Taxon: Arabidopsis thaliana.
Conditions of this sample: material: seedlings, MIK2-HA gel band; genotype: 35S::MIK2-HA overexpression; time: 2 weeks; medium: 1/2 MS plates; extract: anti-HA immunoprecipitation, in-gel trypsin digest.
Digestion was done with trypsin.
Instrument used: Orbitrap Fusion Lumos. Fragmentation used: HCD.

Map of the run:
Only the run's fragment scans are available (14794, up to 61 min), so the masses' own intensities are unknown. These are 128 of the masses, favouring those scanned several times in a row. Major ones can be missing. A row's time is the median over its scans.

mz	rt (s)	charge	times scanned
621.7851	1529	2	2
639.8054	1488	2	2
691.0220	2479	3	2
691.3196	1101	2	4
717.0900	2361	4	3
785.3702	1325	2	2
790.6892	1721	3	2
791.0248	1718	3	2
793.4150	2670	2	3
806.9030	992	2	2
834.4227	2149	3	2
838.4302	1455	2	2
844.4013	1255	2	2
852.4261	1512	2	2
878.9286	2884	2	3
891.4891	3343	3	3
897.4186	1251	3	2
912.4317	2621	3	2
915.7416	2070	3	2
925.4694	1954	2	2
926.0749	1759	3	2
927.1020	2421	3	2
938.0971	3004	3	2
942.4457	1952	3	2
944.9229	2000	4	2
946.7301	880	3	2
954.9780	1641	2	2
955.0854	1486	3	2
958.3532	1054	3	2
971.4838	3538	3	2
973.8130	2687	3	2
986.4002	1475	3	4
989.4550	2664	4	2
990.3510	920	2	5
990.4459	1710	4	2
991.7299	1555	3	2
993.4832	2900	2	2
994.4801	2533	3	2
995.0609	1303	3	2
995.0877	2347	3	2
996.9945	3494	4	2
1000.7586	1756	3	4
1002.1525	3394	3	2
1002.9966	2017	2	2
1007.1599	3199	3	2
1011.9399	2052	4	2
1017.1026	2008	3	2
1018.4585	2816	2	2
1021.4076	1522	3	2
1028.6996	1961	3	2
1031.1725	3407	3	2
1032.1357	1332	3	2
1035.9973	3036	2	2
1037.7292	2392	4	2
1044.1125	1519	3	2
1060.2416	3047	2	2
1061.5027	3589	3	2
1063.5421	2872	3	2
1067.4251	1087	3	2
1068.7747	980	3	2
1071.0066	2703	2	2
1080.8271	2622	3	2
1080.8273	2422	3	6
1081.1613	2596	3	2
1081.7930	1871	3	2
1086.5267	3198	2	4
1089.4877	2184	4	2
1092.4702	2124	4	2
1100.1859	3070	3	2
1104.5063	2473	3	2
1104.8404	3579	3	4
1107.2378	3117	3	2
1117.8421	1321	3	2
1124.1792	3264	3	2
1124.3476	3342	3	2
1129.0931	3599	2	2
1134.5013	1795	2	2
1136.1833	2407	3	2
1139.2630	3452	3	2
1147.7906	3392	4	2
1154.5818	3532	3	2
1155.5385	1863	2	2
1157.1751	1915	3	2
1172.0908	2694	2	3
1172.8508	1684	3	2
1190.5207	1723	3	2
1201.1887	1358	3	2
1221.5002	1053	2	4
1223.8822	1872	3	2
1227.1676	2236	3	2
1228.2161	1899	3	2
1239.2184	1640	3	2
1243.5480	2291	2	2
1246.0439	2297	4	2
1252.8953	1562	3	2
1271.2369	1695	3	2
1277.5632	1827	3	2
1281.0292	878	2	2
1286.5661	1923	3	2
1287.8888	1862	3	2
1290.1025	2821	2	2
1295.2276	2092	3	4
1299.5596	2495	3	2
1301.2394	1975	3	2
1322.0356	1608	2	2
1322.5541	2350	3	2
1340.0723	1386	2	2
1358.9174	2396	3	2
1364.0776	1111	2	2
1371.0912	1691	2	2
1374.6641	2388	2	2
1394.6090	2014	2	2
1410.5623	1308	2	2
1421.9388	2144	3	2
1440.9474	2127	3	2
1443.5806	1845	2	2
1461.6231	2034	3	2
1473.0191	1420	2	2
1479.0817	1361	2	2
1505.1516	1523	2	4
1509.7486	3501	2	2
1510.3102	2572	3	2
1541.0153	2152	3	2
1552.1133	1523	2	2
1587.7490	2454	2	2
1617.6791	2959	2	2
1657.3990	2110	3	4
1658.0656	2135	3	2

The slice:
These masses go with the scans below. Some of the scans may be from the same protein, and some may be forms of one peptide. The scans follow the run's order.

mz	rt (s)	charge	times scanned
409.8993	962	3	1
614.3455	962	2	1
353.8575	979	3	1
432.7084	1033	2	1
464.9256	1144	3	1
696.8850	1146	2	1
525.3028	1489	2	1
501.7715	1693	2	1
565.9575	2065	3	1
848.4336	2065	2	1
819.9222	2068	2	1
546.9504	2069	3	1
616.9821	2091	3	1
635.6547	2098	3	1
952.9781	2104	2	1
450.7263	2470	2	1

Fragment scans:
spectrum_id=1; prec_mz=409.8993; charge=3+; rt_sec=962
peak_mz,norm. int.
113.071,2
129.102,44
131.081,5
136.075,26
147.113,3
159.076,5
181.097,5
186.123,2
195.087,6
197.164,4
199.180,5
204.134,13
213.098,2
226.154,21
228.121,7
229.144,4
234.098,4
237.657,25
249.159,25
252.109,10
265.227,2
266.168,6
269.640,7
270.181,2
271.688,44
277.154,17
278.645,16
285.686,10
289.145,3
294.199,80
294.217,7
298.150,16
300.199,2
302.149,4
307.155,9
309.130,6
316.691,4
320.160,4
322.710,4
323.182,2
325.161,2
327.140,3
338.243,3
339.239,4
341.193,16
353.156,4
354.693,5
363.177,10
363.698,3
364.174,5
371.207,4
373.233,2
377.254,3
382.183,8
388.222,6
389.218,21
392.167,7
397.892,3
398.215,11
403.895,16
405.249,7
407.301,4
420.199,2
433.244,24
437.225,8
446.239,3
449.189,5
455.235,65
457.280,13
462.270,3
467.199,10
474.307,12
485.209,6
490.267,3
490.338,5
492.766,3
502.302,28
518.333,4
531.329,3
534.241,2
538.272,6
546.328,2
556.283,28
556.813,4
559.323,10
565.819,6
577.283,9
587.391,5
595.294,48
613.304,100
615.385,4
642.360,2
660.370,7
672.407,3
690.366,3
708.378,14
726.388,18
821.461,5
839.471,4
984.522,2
Matched peaks:
147.113 → y1+ +K
204.134 → y2+ +G
341.193 → y3+ +H
398.215 → y4+ +G
455.235 → y5+ +G
228.121 → y5++
556.283 → y6+ +T
278.645 → y6++
613.304 → y7+ +G
307.155 → y7++
726.388 → y8+ +I
363.698 → y8++
839.471 → y9+ +L
565.819 → y11++ +KY
226.154 → b2+ +PK
389.218 → b3+ +Y
502.302 → b4+ +L
615.385 → b5+ +I
672.407 → b6+ +G
129.102 → y1-H2O+
186.123 → y2-H2O+
323.182 → y3-H2O+
538.272 → y6-H2O+
269.640 → y6-H2O++
595.294 → y7-H2O+
298.150 → y7-H2O++
708.378 → y8-H2O+
354.693 → y8-H2O++
821.461 → y9-H2O+
984.522 → y10-H2O+
492.766 → y10-H2O++
556.813 → y11-H2O++
371.207 → b3-H2O+
474.307 → a4+
587.391 → a5+
403.895 → p-H2O+++
131.081 → internal GT-CO
159.076 → internal GT
195.087 → internal GH
249.159 → internal YL-CO
252.109 → internal GGH
277.154 → internal YL
309.130 → internal GGHG
353.156 → internal TGGH
405.249 → internal KYL
518.333 → internal KYLI
136.075 → immonium Y
Suggested sequence: PKYLIGTGGHGK
Confidence: 99%
Alternative assignments: none
From: MDIS1-interacting receptor like kinase 2 (MIK2, Q8VZG8)

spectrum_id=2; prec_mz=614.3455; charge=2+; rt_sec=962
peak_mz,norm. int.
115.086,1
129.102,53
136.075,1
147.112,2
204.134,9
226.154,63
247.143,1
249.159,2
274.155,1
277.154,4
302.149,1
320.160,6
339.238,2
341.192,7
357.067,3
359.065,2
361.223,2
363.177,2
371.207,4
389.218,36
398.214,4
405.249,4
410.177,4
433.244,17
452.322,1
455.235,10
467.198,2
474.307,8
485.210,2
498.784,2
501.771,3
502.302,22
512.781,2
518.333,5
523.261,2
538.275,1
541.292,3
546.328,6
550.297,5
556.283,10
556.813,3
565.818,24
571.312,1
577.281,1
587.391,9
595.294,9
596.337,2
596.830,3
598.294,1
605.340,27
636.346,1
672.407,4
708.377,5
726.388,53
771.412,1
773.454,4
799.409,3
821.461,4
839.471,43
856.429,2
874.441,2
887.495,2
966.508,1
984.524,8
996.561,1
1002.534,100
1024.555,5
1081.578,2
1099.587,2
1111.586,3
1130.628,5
Same neutral mass as scan 1, in a different charge state and at about the same time. Recurring here: that scan's y2+, y3+, y4+, y5+, y6+, y8+, y9+ and y11++.
Matched peaks:
147.112 → y1+ +K
204.134 → y2+ +G
341.192 → y3+ +H
398.214 → y4+ +G
455.235 → y5+ +G
556.283 → y6+ +T
726.388 → y8+ +IG
839.471 → y9+ +L
1002.534 → y10+ +Y
501.771 → y10++
1130.628 → y11+ +K
565.818 → y11++
226.154 → b2+ +PK
389.218 → b3+ +Y
502.302 → b4+ +L
672.407 → b6+ +IG
773.454 → b7+ +T
887.495 → b9+ +GG
1024.555 → b10+ +H
512.781 → b10++
1081.578 → b11+ +G
541.292 → b11++
129.102 → y1-H2O+
538.275 → y6-H2O+
595.294 → y7-H2O+
708.377 → y8-H2O+
821.461 → y9-H2O+
984.524 → y10-H2O+
556.813 → y11-H2O++
371.207 → b3-H2O+
361.223 → a3+
474.307 → a4+
996.561 → a10+
605.340 → p-H2O++
249.159 → internal YL-CO
277.154 → internal YL
405.249 → internal KYL
518.333 → internal KYLI
136.075 → immonium Y
Suggested sequence: PKYLIGTGGHGK
Confidence: 99%
Alternative assignments: none
From: MDIS1-interacting receptor like kinase 2 (MIK2, Q8VZG8)

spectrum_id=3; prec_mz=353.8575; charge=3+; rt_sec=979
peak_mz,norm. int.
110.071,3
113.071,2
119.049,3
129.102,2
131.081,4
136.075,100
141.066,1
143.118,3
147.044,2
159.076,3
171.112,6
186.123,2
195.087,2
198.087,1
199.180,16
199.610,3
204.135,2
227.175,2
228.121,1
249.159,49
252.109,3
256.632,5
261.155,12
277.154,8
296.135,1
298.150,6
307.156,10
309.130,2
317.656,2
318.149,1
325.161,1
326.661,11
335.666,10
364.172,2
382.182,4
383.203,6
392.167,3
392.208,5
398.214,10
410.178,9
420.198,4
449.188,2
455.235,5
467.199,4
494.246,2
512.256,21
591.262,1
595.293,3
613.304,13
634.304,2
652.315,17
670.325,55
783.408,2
Matched peaks: nothing assigned
Suggested sequence: no peptide assigned

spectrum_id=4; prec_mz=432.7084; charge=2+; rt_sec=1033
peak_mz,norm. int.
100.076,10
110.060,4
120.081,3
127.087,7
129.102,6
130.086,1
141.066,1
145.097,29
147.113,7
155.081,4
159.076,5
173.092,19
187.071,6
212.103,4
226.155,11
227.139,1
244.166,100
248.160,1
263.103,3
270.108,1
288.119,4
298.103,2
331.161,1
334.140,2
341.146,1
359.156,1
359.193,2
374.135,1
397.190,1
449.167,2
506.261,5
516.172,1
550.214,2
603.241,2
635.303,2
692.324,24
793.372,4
Matched peaks:
147.113 → y1+ +K
244.166 → y2+ +P
359.193 → y3+ +D
506.261 → y4+ +F
635.303 → y5+ +E
692.324 → y6+ +G
793.372 → y7+ +T
397.190 → y7++
173.092 → b2+ +AT
359.156 → b4+ +GE
129.102 → y1-H2O+
130.086 → y1-NH3+
226.155 → y2-H2O+
227.139 → y2-NH3+
155.081 → b2-H2O+
212.103 → b3-H2O+
341.146 → b4-H2O+
603.241 → b6-H2O+
145.097 → a2+
331.161 → a4+
141.066 → internal TG-H2O
159.076 → internal TG
187.071 → internal GE
263.103 → internal FD
270.108 → internal TGE-H2O
288.119 → internal TGE
334.140 → internal GEF
449.167 → internal GEFD
120.081 → immonium F
Suggested sequence: ATGEFDPK
Confidence: 99%
Alternative assignments: none
From: MDIS1-interacting receptor like kinase 2 (MIK2, Q8VZG8)

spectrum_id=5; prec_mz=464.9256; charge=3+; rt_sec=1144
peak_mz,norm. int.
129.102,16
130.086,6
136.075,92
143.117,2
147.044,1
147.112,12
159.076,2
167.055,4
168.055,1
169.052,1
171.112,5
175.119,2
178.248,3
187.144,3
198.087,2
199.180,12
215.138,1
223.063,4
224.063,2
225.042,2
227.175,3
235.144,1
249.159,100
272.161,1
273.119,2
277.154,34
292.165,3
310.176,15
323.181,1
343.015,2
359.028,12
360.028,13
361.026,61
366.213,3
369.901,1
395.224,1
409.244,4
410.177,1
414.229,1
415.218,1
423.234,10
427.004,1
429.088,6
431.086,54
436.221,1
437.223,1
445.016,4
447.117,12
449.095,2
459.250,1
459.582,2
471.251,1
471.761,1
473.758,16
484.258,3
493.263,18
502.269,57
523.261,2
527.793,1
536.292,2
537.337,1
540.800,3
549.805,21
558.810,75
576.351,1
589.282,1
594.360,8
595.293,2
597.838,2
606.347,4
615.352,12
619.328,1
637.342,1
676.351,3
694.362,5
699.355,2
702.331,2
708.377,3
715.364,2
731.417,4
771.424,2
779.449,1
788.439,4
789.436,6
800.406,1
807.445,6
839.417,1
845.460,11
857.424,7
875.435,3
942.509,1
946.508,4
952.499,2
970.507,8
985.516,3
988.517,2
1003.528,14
Matched peaks:
147.112 → y1+ +K
310.176 → y2+ +Y
409.244 → y3+ +V
537.337 → y4+ +K
594.360 → y5+ +G
731.417 → y6+ +H
366.213 → y6++
788.439 → y7+ +G
845.460 → y8+ +G
423.234 → y8++
946.508 → y9+ +T
473.758 → y9++
1003.528 → y10+ +G
502.269 → y10++
558.810 → y11++ +I
615.352 → y12++ +L
277.154 → b2+ +YL
129.102 → y1-H2O+
130.086 → y1-NH3+
292.165 → y2-H2O+
985.516 → y10-H2O+
493.263 → y10-H2O++
549.805 → y11-H2O++
606.347 → y12-H2O++
249.159 → a2+
459.250 → p-NH3+++
143.117 → internal IG-CO
159.076 → internal GT
171.112 → internal IG
199.180 → internal LI-CO
227.175 → internal LI
272.161 → internal IGT
273.119 → internal GTGG
323.181 → internal HGK
136.075 → immonium Y
459.582 → p-NH3+++ 13C
Suggested sequence: YLIGTGGHGKVYK
Confidence: 99%
Alternative assignments: none
From: MDIS1-interacting receptor like kinase 2 (MIK2, Q8VZG8)

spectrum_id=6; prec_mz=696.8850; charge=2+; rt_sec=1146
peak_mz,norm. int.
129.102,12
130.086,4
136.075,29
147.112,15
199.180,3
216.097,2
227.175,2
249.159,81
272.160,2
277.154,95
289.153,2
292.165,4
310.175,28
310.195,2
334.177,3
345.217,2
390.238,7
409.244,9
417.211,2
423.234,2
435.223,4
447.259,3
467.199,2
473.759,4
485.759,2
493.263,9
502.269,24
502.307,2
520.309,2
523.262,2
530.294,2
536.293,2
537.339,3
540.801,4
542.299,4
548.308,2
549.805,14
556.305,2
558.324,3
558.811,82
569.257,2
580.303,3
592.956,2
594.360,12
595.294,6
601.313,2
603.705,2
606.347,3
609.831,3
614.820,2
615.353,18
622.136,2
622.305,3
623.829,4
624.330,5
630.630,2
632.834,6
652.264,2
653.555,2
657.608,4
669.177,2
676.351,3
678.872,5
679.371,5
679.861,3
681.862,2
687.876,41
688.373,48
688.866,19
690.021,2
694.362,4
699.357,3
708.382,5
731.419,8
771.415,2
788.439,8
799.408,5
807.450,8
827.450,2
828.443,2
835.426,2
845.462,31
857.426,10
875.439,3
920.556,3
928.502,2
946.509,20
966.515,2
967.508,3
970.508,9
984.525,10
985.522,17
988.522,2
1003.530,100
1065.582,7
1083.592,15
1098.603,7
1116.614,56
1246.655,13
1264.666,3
Same neutral mass as scan 5, in a different charge state and at about the same time. Recurring here: that scan's y8+, y8++, y9+, y9++, y10+, y10++, y11++ and y12++.
Matched peaks:
147.112 → y1+ +K
310.175 → y2+ +Y
409.244 → y3+ +V
537.339 → y4+ +K
594.360 → y5+ +G
731.419 → y6+ +H
788.439 → y7+ +G
845.462 → y8+ +G
423.234 → y8++
946.509 → y9+ +T
473.759 → y9++
1003.530 → y10+ +G
502.269 → y10++
1116.614 → y11+ +I
558.811 → y11++
615.353 → y12++ +L
277.154 → b2+ +YL
390.238 → b3+ +I
447.259 → b4+ +G
548.308 → b5+ +T
799.408 → b8+ +GGH
984.525 → b10+ +GK
1083.592 → b11+ +V
542.299 → b11++
1246.655 → b12+ +Y
623.829 → b12++
129.102 → y1-H2O+
130.086 → y1-NH3+
292.165 → y2-H2O+
520.309 → y4-NH3+
771.415 → y7-NH3+
928.502 → y9-H2O+
985.522 → y10-H2O+
493.263 → y10-H2O++
1098.603 → y11-H2O+
549.805 → y11-H2O++
606.347 → y12-H2O++
530.294 → b5-H2O+
966.515 → b10-H2O+
1065.582 → b11-H2O+
614.820 → b12-H2O++
249.159 → a2+
687.876 → p-H2O++
688.373 → p-NH3++
199.180 → internal LI-CO
216.097 → internal GTG
227.175 → internal LI
272.160 → internal IGT
136.075 → immonium Y
624.330 → b12++ 13C
Suggested sequence: YLIGTGGHGKVYK
Confidence: 99%
Alternative assignments: none
From: MDIS1-interacting receptor like kinase 2 (MIK2, Q8VZG8)

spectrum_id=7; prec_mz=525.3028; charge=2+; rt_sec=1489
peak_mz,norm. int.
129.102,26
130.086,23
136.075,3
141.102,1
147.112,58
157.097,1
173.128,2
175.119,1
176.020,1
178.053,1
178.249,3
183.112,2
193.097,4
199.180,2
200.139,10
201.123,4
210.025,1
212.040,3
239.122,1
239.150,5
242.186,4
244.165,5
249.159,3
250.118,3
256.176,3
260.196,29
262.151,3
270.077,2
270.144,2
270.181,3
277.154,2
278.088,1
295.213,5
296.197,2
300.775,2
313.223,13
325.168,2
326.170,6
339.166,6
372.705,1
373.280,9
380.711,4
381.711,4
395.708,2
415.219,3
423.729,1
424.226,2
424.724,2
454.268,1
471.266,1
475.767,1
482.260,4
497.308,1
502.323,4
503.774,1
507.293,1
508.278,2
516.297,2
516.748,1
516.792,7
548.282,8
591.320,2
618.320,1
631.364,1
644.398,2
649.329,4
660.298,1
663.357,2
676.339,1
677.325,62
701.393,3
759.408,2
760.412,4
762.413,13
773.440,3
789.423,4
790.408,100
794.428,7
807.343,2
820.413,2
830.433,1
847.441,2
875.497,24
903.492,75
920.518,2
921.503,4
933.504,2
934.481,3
Matched peaks:
147.112 → y1+ +K
260.196 → y2+ +I
373.280 → y3+ +I
502.323 → y4+ +E
631.364 → y5+ +Q(deam)
794.428 → y6+ +Y
475.767 → y7++ +R
256.176 → b2+ +VR
548.282 → b4+ +YQ(deam)
677.325 → b5+ +E
339.166 → b5++
790.408 → b6+ +I
395.708 → b6++
903.492 → b7+ +I
129.102 → y1-H2O+
130.086 → y1-NH3+
242.186 → y2-H2O+
933.504 → y7-NH3+
239.150 → b2-NH3+
660.298 → b5-NH3+
649.329 → a5+
762.413 → a6+
875.497 → a7+
516.297 → p-H2O++
516.792 → p-NH3++
136.075 → immonium Y
Suggested sequence: VRYQ(deam)EIIK
Confidence: 99%
Alternative assignments: none
From: MDIS1-interacting receptor like kinase 2 (MIK2, Q8VZG8)

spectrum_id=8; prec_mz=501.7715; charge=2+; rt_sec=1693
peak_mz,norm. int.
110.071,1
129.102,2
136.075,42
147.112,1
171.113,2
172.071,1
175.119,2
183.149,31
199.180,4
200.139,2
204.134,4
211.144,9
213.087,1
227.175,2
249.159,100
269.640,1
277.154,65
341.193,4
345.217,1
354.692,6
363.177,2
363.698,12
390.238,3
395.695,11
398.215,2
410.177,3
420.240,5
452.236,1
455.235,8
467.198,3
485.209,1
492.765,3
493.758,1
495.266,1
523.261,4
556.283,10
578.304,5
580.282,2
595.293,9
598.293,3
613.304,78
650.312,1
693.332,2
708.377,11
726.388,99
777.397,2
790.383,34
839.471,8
Relative to scan 1, the neutral mass is about 225.15 Da lighter. Recurring here: that scan's y3+, y4+, y5+, y6+, y7+, y8+, y8++ and y9+. Shifted by that mass: that scan's b4+ to 277.154 (b2+ here), b5+ to 390.238 (b3+ here).
Matched peaks:
147.112 → y1+ +K
204.134 → y2+ +G
341.193 → y3+ +H
398.215 → y4+ +G
455.235 → y5+ +G
556.283 → y6+ +T
613.304 → y7+ +G
726.388 → y8+ +I
363.698 → y8++
839.471 → y9+ +L
420.240 → y9++
277.154 → b2+ +YL
390.238 → b3+ +I
129.102 → y1-H2O+
269.640 → y6-H2O++
595.293 → y7-H2O+
708.377 → y8-H2O+
354.692 → y8-H2O++
249.159 → a2+
492.765 → p-H2O++
171.113 → internal IG
199.180 → internal LI-CO
227.175 → internal LI
110.071 → immonium H
136.075 → immonium Y
Suggested sequence: YLIGTGGHGK
Confidence: 99%
Alternative assignments: none
From: MDIS1-interacting receptor like kinase 2 (MIK2, Q8VZG8)

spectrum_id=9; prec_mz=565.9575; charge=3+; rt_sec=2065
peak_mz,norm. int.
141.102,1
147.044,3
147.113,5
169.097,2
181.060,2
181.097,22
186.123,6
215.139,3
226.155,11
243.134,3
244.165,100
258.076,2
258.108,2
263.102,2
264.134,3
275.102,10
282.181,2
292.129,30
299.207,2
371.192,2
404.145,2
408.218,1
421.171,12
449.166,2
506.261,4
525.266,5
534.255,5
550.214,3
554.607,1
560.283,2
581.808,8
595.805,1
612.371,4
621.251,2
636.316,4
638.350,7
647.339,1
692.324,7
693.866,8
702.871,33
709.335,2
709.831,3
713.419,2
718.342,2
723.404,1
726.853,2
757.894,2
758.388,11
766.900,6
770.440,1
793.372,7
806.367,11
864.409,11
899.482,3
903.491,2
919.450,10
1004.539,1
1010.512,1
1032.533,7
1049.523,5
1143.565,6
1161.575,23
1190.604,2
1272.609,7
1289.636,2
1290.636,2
Against scan 4, this peptide measures about 831.45 Da heavier. Recurring here: that scan's y1+, y2+, y4+, y6+ and y7+. Shifted by that mass: scan 4's b2+ to 1004.539 (b8+ here), b4+ to 1190.604 (b10+ here).
Matched peaks:
147.113 → y1+ +K
244.165 → y2+ +P
506.261 → y4+ +FD
692.324 → y6+ +GE
793.372 → y7+ +T
864.409 → y8+ +A
1049.523 → y9+ +K(cam)
525.266 → y9++
581.808 → y10++ +I
638.350 → y11++ +I
702.871 → y12++ +E
766.900 → y13++ +Q
292.129 → b2+ +YQ
421.171 → b3+ +E
534.255 → b4+ +I
647.339 → b5+ +I
903.491 → b7+ +K(cam)A
1004.539 → b8+ +T
1190.604 → b10+ +GE
595.805 → b10++
726.853 → b12++ +FD
226.155 → y2-H2O+
693.866 → y12-H2O++
757.894 → y13-H2O++
758.388 → y13-NH3++
275.102 → b2-NH3+
404.145 → b3-NH3+
408.218 → b6-NH3++
718.342 → b12-NH3++
264.134 → a2+
560.283 → p-NH3+++
215.139 → internal EI-CO
243.134 → internal EI
258.108 → internal QE
263.102 → internal FD
299.207 → internal IK(cam)
371.192 → internal QEI
449.166 → internal GEFD
Suggested sequence: YQEIIK(cam)ATGEFDPK
Confidence: 90%
Alternative assignments: none
From: MDIS1-interacting receptor like kinase 2 (MIK2, Q8VZG8)

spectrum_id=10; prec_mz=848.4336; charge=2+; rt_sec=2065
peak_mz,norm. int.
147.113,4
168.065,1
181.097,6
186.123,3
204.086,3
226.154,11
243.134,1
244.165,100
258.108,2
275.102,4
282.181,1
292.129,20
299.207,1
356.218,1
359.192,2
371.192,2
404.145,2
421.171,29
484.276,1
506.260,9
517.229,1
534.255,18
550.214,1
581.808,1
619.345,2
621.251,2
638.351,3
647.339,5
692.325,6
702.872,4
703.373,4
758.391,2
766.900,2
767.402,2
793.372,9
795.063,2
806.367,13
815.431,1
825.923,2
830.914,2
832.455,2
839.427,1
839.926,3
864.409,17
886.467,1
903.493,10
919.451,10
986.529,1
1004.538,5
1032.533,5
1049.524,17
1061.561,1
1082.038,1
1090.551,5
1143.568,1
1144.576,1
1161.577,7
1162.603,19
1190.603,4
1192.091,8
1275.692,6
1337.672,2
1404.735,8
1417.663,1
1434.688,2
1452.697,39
The same neutral mass as scan 9, at another charge and at about the same time. The peaks in common include scan 9's y6+, y7+, y8+, y9+, y10++, y11++, y12++ and y13++.
Matched peaks:
147.113 → y1+ +K
244.165 → y2+ +P
359.192 → y3+ +D
506.260 → y4+ +F
692.325 → y6+ +GE
793.372 → y7+ +T
864.409 → y8+ +A
1049.524 → y9+ +K(cam)
1162.603 → y10+ +I
581.808 → y10++
1275.692 → y11+ +I
638.351 → y11++
1404.735 → y12+ +E
702.872 → y12++
766.900 → y13++ +Q
292.129 → b2+ +YQ
421.171 → b3+ +E
534.255 → b4+ +I
647.339 → b5+ +I
832.455 → b6+ +K(cam)
903.493 → b7+ +A
1004.538 → b8+ +T
1061.561 → b9+ +G
1190.603 → b10+ +E
1337.672 → b11+ +F
1452.697 → b12+ +D
226.154 → y2-H2O+
758.391 → y13-NH3++
275.102 → b2-NH3+
404.145 → b3-NH3+
517.229 → b4-NH3+
815.431 → b6-NH3+
886.467 → b7-NH3+
986.529 → b8-H2O+
1434.688 → b12-H2O+
619.345 → a5+
839.427 → p-H2O++
839.926 → p-NH3++
243.134 → internal EI
258.108 → internal QE
299.207 → internal IK(cam)
356.218 → internal EII
371.192 → internal QEI
484.276 → internal QEII
703.373 → y12++ 13C
767.402 → y13++ 13C
Suggested sequence: YQEIIK(cam)ATGEFDPK
Confidence: 90%
Alternative assignments: none
From: MDIS1-interacting receptor like kinase 2 (MIK2, Q8VZG8)

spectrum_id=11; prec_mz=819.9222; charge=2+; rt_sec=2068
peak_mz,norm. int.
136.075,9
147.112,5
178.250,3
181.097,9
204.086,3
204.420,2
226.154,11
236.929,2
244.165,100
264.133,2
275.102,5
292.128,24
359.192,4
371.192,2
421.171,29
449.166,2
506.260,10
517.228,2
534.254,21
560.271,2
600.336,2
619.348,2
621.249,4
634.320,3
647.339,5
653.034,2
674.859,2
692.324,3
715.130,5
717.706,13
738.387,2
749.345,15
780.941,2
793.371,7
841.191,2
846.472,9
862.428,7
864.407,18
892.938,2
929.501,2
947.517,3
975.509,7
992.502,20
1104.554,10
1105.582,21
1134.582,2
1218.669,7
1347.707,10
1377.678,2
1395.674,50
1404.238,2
Relative to scan 9, the neutral mass is about 57.02 Da lighter. Recurring here: that scan's b4+, b5+, y1+, y2+, y4+, y6+, y7+ and y8+. Shifted by that mass, divided by the ion's charge: scan 9's b7+ to 846.472, b8+ to 947.517, y9+ to 992.502, y13++ to 738.387.
Matched peaks:
147.112 → y1+ +K
244.165 → y2+ +P
359.192 → y3+ +D
506.260 → y4+ +F
692.324 → y6+ +GE
793.371 → y7+ +T
864.407 → y8+ +A
992.502 → y9+ +K
1105.582 → y10+ +I
1218.669 → y11+ +I
1347.707 → y12+ +E
738.387 → y13++ +Q
292.128 → b2+ +YQ
421.171 → b3+ +E
534.254 → b4+ +I
647.339 → b5+ +I
846.472 → b7+ +KA
947.517 → b8+ +T
1395.674 → b12+
226.154 → y2-H2O+
275.102 → b2-NH3+
517.228 → b4-NH3+
929.501 → b8-H2O+
264.133 → a2+
619.348 → a5+
371.192 → internal QEI
449.166 → internal GEFD
136.075 → immonium Y
Suggested sequence: YQEIIKATGEFDPK
Confidence: 99%
Alternative assignments: none
From: MDIS1-interacting receptor like kinase 2 (MIK2, Q8VZG8)

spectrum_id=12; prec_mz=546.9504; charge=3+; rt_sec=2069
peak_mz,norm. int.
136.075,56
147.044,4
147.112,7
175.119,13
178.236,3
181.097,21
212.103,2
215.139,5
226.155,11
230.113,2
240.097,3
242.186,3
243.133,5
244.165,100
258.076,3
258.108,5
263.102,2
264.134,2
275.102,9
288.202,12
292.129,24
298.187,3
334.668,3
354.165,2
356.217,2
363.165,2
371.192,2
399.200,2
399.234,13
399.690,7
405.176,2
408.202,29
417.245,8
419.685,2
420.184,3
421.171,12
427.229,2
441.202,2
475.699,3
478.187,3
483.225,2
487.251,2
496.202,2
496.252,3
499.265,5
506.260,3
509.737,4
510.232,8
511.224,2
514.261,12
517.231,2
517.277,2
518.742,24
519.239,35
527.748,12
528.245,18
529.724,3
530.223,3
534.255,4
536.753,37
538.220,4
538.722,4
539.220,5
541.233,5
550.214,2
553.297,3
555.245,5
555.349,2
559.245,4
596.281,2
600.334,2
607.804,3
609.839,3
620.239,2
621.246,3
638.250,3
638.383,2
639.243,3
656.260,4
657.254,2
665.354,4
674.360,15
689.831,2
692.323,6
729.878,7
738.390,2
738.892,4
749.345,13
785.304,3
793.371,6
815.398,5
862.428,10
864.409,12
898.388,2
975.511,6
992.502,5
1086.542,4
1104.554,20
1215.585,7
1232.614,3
Same neutral mass as scan 11, at another charge and at about the same time. Shared peaks include that scan's y1+, y2+, y4+, y6+, y7+, y8+, y9+ and y13++.
Matched peaks:
147.112 → y1+ +K
244.165 → y2+ +P
506.260 → y4+ +FD
692.323 → y6+ +GE
793.371 → y7+ +T
864.409 → y8+ +A
992.502 → y9+ +K
553.297 → y10++ +I
609.839 → y11++ +I
674.360 → y12++ +E
738.390 → y13++ +Q
292.129 → b2+ +YQ
421.171 → b3+ +E
534.255 → b4+ +I
226.155 → y2-H2O+
665.354 → y12-H2O++
729.878 → y13-NH3++
275.102 → b2-NH3+
517.231 → b4-NH3+
689.831 → b12-NH3++
264.134 → a2+
212.103 → internal ATG-H2O
230.113 → internal ATG
356.217 → internal EII
371.192 → internal QEI
136.075 → immonium Y
738.892 → y13++ 13C
Suggested sequence: YQEIIKATGEFDPK
Confidence: 99%
Alternative assignments: none
From: MDIS1-interacting receptor like kinase 2 (MIK2, Q8VZG8)

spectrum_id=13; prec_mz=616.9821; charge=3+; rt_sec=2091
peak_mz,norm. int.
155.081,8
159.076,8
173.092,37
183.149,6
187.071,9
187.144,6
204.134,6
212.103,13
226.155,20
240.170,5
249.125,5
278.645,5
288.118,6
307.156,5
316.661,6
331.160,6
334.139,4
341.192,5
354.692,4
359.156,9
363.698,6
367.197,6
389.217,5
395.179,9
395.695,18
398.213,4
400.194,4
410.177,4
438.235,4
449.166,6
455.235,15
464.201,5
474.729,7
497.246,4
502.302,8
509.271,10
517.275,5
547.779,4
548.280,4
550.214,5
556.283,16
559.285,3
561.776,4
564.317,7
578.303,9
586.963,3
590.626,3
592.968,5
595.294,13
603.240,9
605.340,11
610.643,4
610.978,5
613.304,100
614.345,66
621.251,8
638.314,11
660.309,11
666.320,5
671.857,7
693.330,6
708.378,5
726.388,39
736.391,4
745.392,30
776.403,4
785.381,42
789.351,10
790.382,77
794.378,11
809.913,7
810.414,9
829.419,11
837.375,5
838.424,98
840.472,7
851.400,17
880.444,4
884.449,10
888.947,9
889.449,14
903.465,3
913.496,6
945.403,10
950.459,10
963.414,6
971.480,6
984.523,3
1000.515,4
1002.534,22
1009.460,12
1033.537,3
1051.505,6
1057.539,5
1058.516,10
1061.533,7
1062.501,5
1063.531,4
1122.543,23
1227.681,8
Matched peaks:
204.134 → y2+ +GK
341.192 → y3+ +H
398.213 → y4+ +G
455.235 → y5+ +G
556.283 → y6+ +T
278.645 → y6++
613.304 → y7+ +G
307.156 → y7++
726.388 → y8+ +I
363.698 → y8++
1002.534 → y10+ +YL
1227.681 → y12+ +PK
614.345 → y12++
671.857 → y13++ +D
745.392 → y14++ +F
809.913 → y15++ +E
838.424 → y16++ +G
559.285 → y16+++
888.947 → y17++ +T
592.968 → y17+++
173.092 → b2+ +AT
359.156 → b4+ +GE
621.251 → b6+ +FD
1009.460 → b9+ +PKY
1122.543 → b10+ +L
561.776 → b10++
595.294 → y7-H2O+
708.378 → y8-H2O+
354.692 → y8-H2O++
984.523 → y10-H2O+
605.340 → y12-H2O++
736.391 → y14-H2O++
829.419 → y16-H2O++
155.081 → b2-H2O+
212.103 → b3-H2O+
603.240 → b6-H2O+
638.314 → b12-NH3++
331.160 → a4+
610.643 → p-H2O+++
159.076 → internal TG
187.071 → internal GE
226.155 → internal PK
288.118 → internal TGE
334.139 → internal GEF
389.217 → internal PKY
449.166 → internal GEFD
502.302 → internal PKYL
610.978 → p-H2O+++ 13C
810.414 → y15++ 13C
889.449 → y17++ 13C
Suggested sequence: ATGEFDPKYLIGTGGHGK isolated at M+1
Confidence: 99%
Alternative assignments: none
From: MDIS1-interacting receptor like kinase 2 (MIK2, Q8VZG8)

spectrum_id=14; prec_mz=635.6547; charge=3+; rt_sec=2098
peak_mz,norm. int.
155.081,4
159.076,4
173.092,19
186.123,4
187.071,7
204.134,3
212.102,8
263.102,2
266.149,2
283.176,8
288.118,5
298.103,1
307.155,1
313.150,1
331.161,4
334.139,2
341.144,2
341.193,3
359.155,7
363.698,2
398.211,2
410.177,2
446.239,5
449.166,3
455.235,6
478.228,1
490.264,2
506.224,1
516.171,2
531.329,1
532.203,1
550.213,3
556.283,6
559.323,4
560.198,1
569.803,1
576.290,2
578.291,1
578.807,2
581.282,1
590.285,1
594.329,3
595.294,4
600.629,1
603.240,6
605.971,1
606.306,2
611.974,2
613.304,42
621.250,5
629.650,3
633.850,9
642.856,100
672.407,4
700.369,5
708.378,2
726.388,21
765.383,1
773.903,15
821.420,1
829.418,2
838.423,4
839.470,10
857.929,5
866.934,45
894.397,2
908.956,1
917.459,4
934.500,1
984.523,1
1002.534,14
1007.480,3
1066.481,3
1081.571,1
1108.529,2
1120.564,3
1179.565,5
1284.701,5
Against scan 2, this peptide measures about 677.27 Da heavier. The peaks in common include that scan's y2+, y3+, y4+, y5+, y6+, y8+, y9+ and y10+. Shifted by that mass: scan 2's b3+ to 1066.481 (b9+ here), b4+ to 1179.565 (b10+ here).
Matched peaks:
204.134 → y2+ +GK
341.193 → y3+ +H
398.211 → y4+ +G
455.235 → y5+ +G
556.283 → y6+ +T
613.304 → y7+ +G
307.155 → y7++
726.388 → y8+ +I
363.698 → y8++
839.470 → y9+ +L
1002.534 → y10+ +Y
594.329 → y11++ +K(cam)
1284.701 → y12+ +P
642.856 → y12++
700.369 → y13++ +D
773.903 → y14++ +F
838.423 → y15++ +E
866.934 → y16++ +G
578.291 → y16+++
917.459 → y17++ +T
611.974 → y17+++
173.092 → b2+ +AT
359.155 → b4+ +GE
506.224 → b5+ +F
621.250 → b6+ +D
1066.481 → b9+ +PK(cam)Y
1179.565 → b10+ +L
590.285 → b10++
186.123 → y2-H2O+
595.294 → y7-H2O+
708.378 → y8-H2O+
984.523 → y10-H2O+
633.850 → y12-H2O++
765.383 → y14-NH3++
829.418 → y15-H2O++
857.929 → y16-H2O++
155.081 → b2-H2O+
212.102 → b3-H2O+
341.144 → b4-H2O+
603.240 → b6-H2O+
581.282 → b10-H2O++
331.161 → a4+
478.228 → a5+
629.650 → p-H2O+++
159.076 → internal TG
187.071 → internal GE
263.102 → internal FD
283.176 → internal PK(cam)
288.118 → internal TGE
334.139 → internal GEF
446.239 → internal PK(cam)Y
449.166 → internal GEFD
559.323 → internal PK(cam)YL
672.407 → internal PK(cam)YLI
Suggested sequence: ATGEFDPK(cam)YLIGTGGHGK
Confidence: 90%
Alternative assignments: none
From: MDIS1-interacting receptor like kinase 2 (MIK2, Q8VZG8)

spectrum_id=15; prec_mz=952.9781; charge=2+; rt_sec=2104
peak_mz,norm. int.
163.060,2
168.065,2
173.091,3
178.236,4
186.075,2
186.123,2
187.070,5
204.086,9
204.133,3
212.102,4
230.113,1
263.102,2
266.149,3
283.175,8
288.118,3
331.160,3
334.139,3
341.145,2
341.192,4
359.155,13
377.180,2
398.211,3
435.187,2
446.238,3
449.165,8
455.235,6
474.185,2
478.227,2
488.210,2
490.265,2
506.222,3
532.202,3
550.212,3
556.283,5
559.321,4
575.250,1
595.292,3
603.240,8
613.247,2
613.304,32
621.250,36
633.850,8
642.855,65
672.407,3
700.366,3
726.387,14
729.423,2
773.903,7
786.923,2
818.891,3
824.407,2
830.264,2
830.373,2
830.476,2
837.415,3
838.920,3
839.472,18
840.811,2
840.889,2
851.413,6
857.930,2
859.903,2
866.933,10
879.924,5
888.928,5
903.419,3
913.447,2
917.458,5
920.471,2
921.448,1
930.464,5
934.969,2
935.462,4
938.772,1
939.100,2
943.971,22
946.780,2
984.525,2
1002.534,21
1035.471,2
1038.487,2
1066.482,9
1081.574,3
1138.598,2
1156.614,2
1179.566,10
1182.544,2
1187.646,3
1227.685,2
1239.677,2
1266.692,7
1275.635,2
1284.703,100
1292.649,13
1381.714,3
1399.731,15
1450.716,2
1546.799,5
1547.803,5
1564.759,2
Same neutral mass as scan 14, in a different charge state and at about the same time. Shared peaks include scan 14's y9+, y10+, y12+, y12++, y13++, y14++, y16++ and y17++.
Matched peaks:
204.133 → y2+ +GK
341.192 → y3+ +H
398.211 → y4+ +G
455.235 → y5+ +G
556.283 → y6+ +T
613.304 → y7+ +G
726.387 → y8+ +I
839.472 → y9+ +L
1002.534 → y10+ +Y
1187.646 → y11+ +K(cam)
1284.703 → y12+ +P
642.855 → y12++
1399.731 → y13+ +D
700.366 → y13++
1546.799 → y14+ +F
773.903 → y14++
866.933 → y16++ +GE
917.458 → y17++ +T
173.091 → b2+ +AT
230.113 → b3+ +G
359.155 → b4+ +E
506.222 → b5+ +F
621.250 → b6+ +D
903.419 → b8+ +PK(cam)
1066.482 → b9+ +Y
1179.566 → b10+ +L
1292.649 → b11+ +I
1450.716 → b13+ +GT
1564.759 → b15+ +GG
851.413 → b16++ +H
879.924 → b17++ +G
186.123 → y2-H2O+
595.292 → y7-H2O+
984.525 → y10-H2O+
1266.692 → y12-H2O+
633.850 → y12-H2O++
1381.714 → y13-H2O+
857.930 → y16-H2O++
212.102 → b3-H2O+
341.145 → b4-H2O+
488.210 → b5-H2O+
603.240 → b6-H2O+
331.160 → a4+
478.227 → a5+
1038.487 → a9+
943.971 → p-H2O++
187.070 → internal GE
263.102 → internal FD
283.175 → internal PK(cam)
288.118 → internal TGE
334.139 → internal GEF
435.187 → internal TGEF
446.238 → internal PK(cam)Y
449.165 → internal GEFD
559.321 → internal PK(cam)YL
672.407 → internal PK(cam)YLI
729.423 → internal PK(cam)YLIG
1547.803 → y14+ 13C
Suggested sequence: ATGEFDPK(cam)YLIGTGGHGK
Confidence: 90%
Alternative assignments: none
From: MDIS1-interacting receptor like kinase 2 (MIK2, Q8VZG8)

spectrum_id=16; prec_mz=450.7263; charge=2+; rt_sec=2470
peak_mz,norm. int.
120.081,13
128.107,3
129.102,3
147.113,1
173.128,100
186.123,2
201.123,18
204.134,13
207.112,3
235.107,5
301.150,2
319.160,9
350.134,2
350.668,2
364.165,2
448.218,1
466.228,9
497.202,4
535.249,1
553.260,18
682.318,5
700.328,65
Matched peaks:
147.113 → y1+ +K
204.134 → y2+ +G
319.160 → y3+ +D
466.228 → y4+ +F
553.260 → y5+ +S
700.328 → y6+ +F
350.668 → y6++
201.123 → b2+ +SI
129.102 → y1-H2O+
186.123 → y2-H2O+
301.150 → y3-H2O+
448.218 → y4-H2O+
535.249 → y5-H2O+
682.318 → y6-H2O+
173.128 → a2+
207.112 → internal FS-CO
235.107 → internal FS
350.134 → internal SFD
497.202 → internal FSFD
120.081 → immonium F
Suggested sequence: SIFSFDGK
Confidence: 99%
Alternative assignments: none
From: MDIS1-interacting receptor like kinase 2 (MIK2, Q8VZG8)

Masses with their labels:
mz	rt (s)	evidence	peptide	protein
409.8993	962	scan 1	PKYLIGTGGHGK	MIK2
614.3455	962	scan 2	PKYLIGTGGHGK	MIK2
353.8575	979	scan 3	not assigned	-
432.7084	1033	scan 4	ATGEFDPK	MIK2
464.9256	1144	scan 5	YLIGTGGHGKVYK	MIK2
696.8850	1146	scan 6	YLIGTGGHGKVYK	MIK2
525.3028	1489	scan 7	VRYQ(deam)EIIK	MIK2
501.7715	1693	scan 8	YLIGTGGHGK	MIK2
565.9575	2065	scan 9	YQEIIK(cam)ATGEFDPK	MIK2
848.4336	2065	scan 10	YQEIIK(cam)ATGEFDPK	MIK2
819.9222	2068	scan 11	YQEIIKATGEFDPK	MIK2
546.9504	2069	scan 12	YQEIIKATGEFDPK	MIK2
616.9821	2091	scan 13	ATGEFDPKYLIGTGGHGK isolated at M+1	MIK2
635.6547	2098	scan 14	ATGEFDPK(cam)YLIGTGGHGK	MIK2
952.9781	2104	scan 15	ATGEFDPK(cam)YLIGTGGHGK	MIK2
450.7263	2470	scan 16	SIFSFDGK	MIK2

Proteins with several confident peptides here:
- Scans 1, 2, 4, 5, 6, 7, 8, 9, 10, 11, 12, 13, 14, 15 and 16: 8 peptides of MDIS1-interacting receptor like kinase 2 (MIK2, Q8VZG8). These scans cover residues 755-791 of its 1045 residues.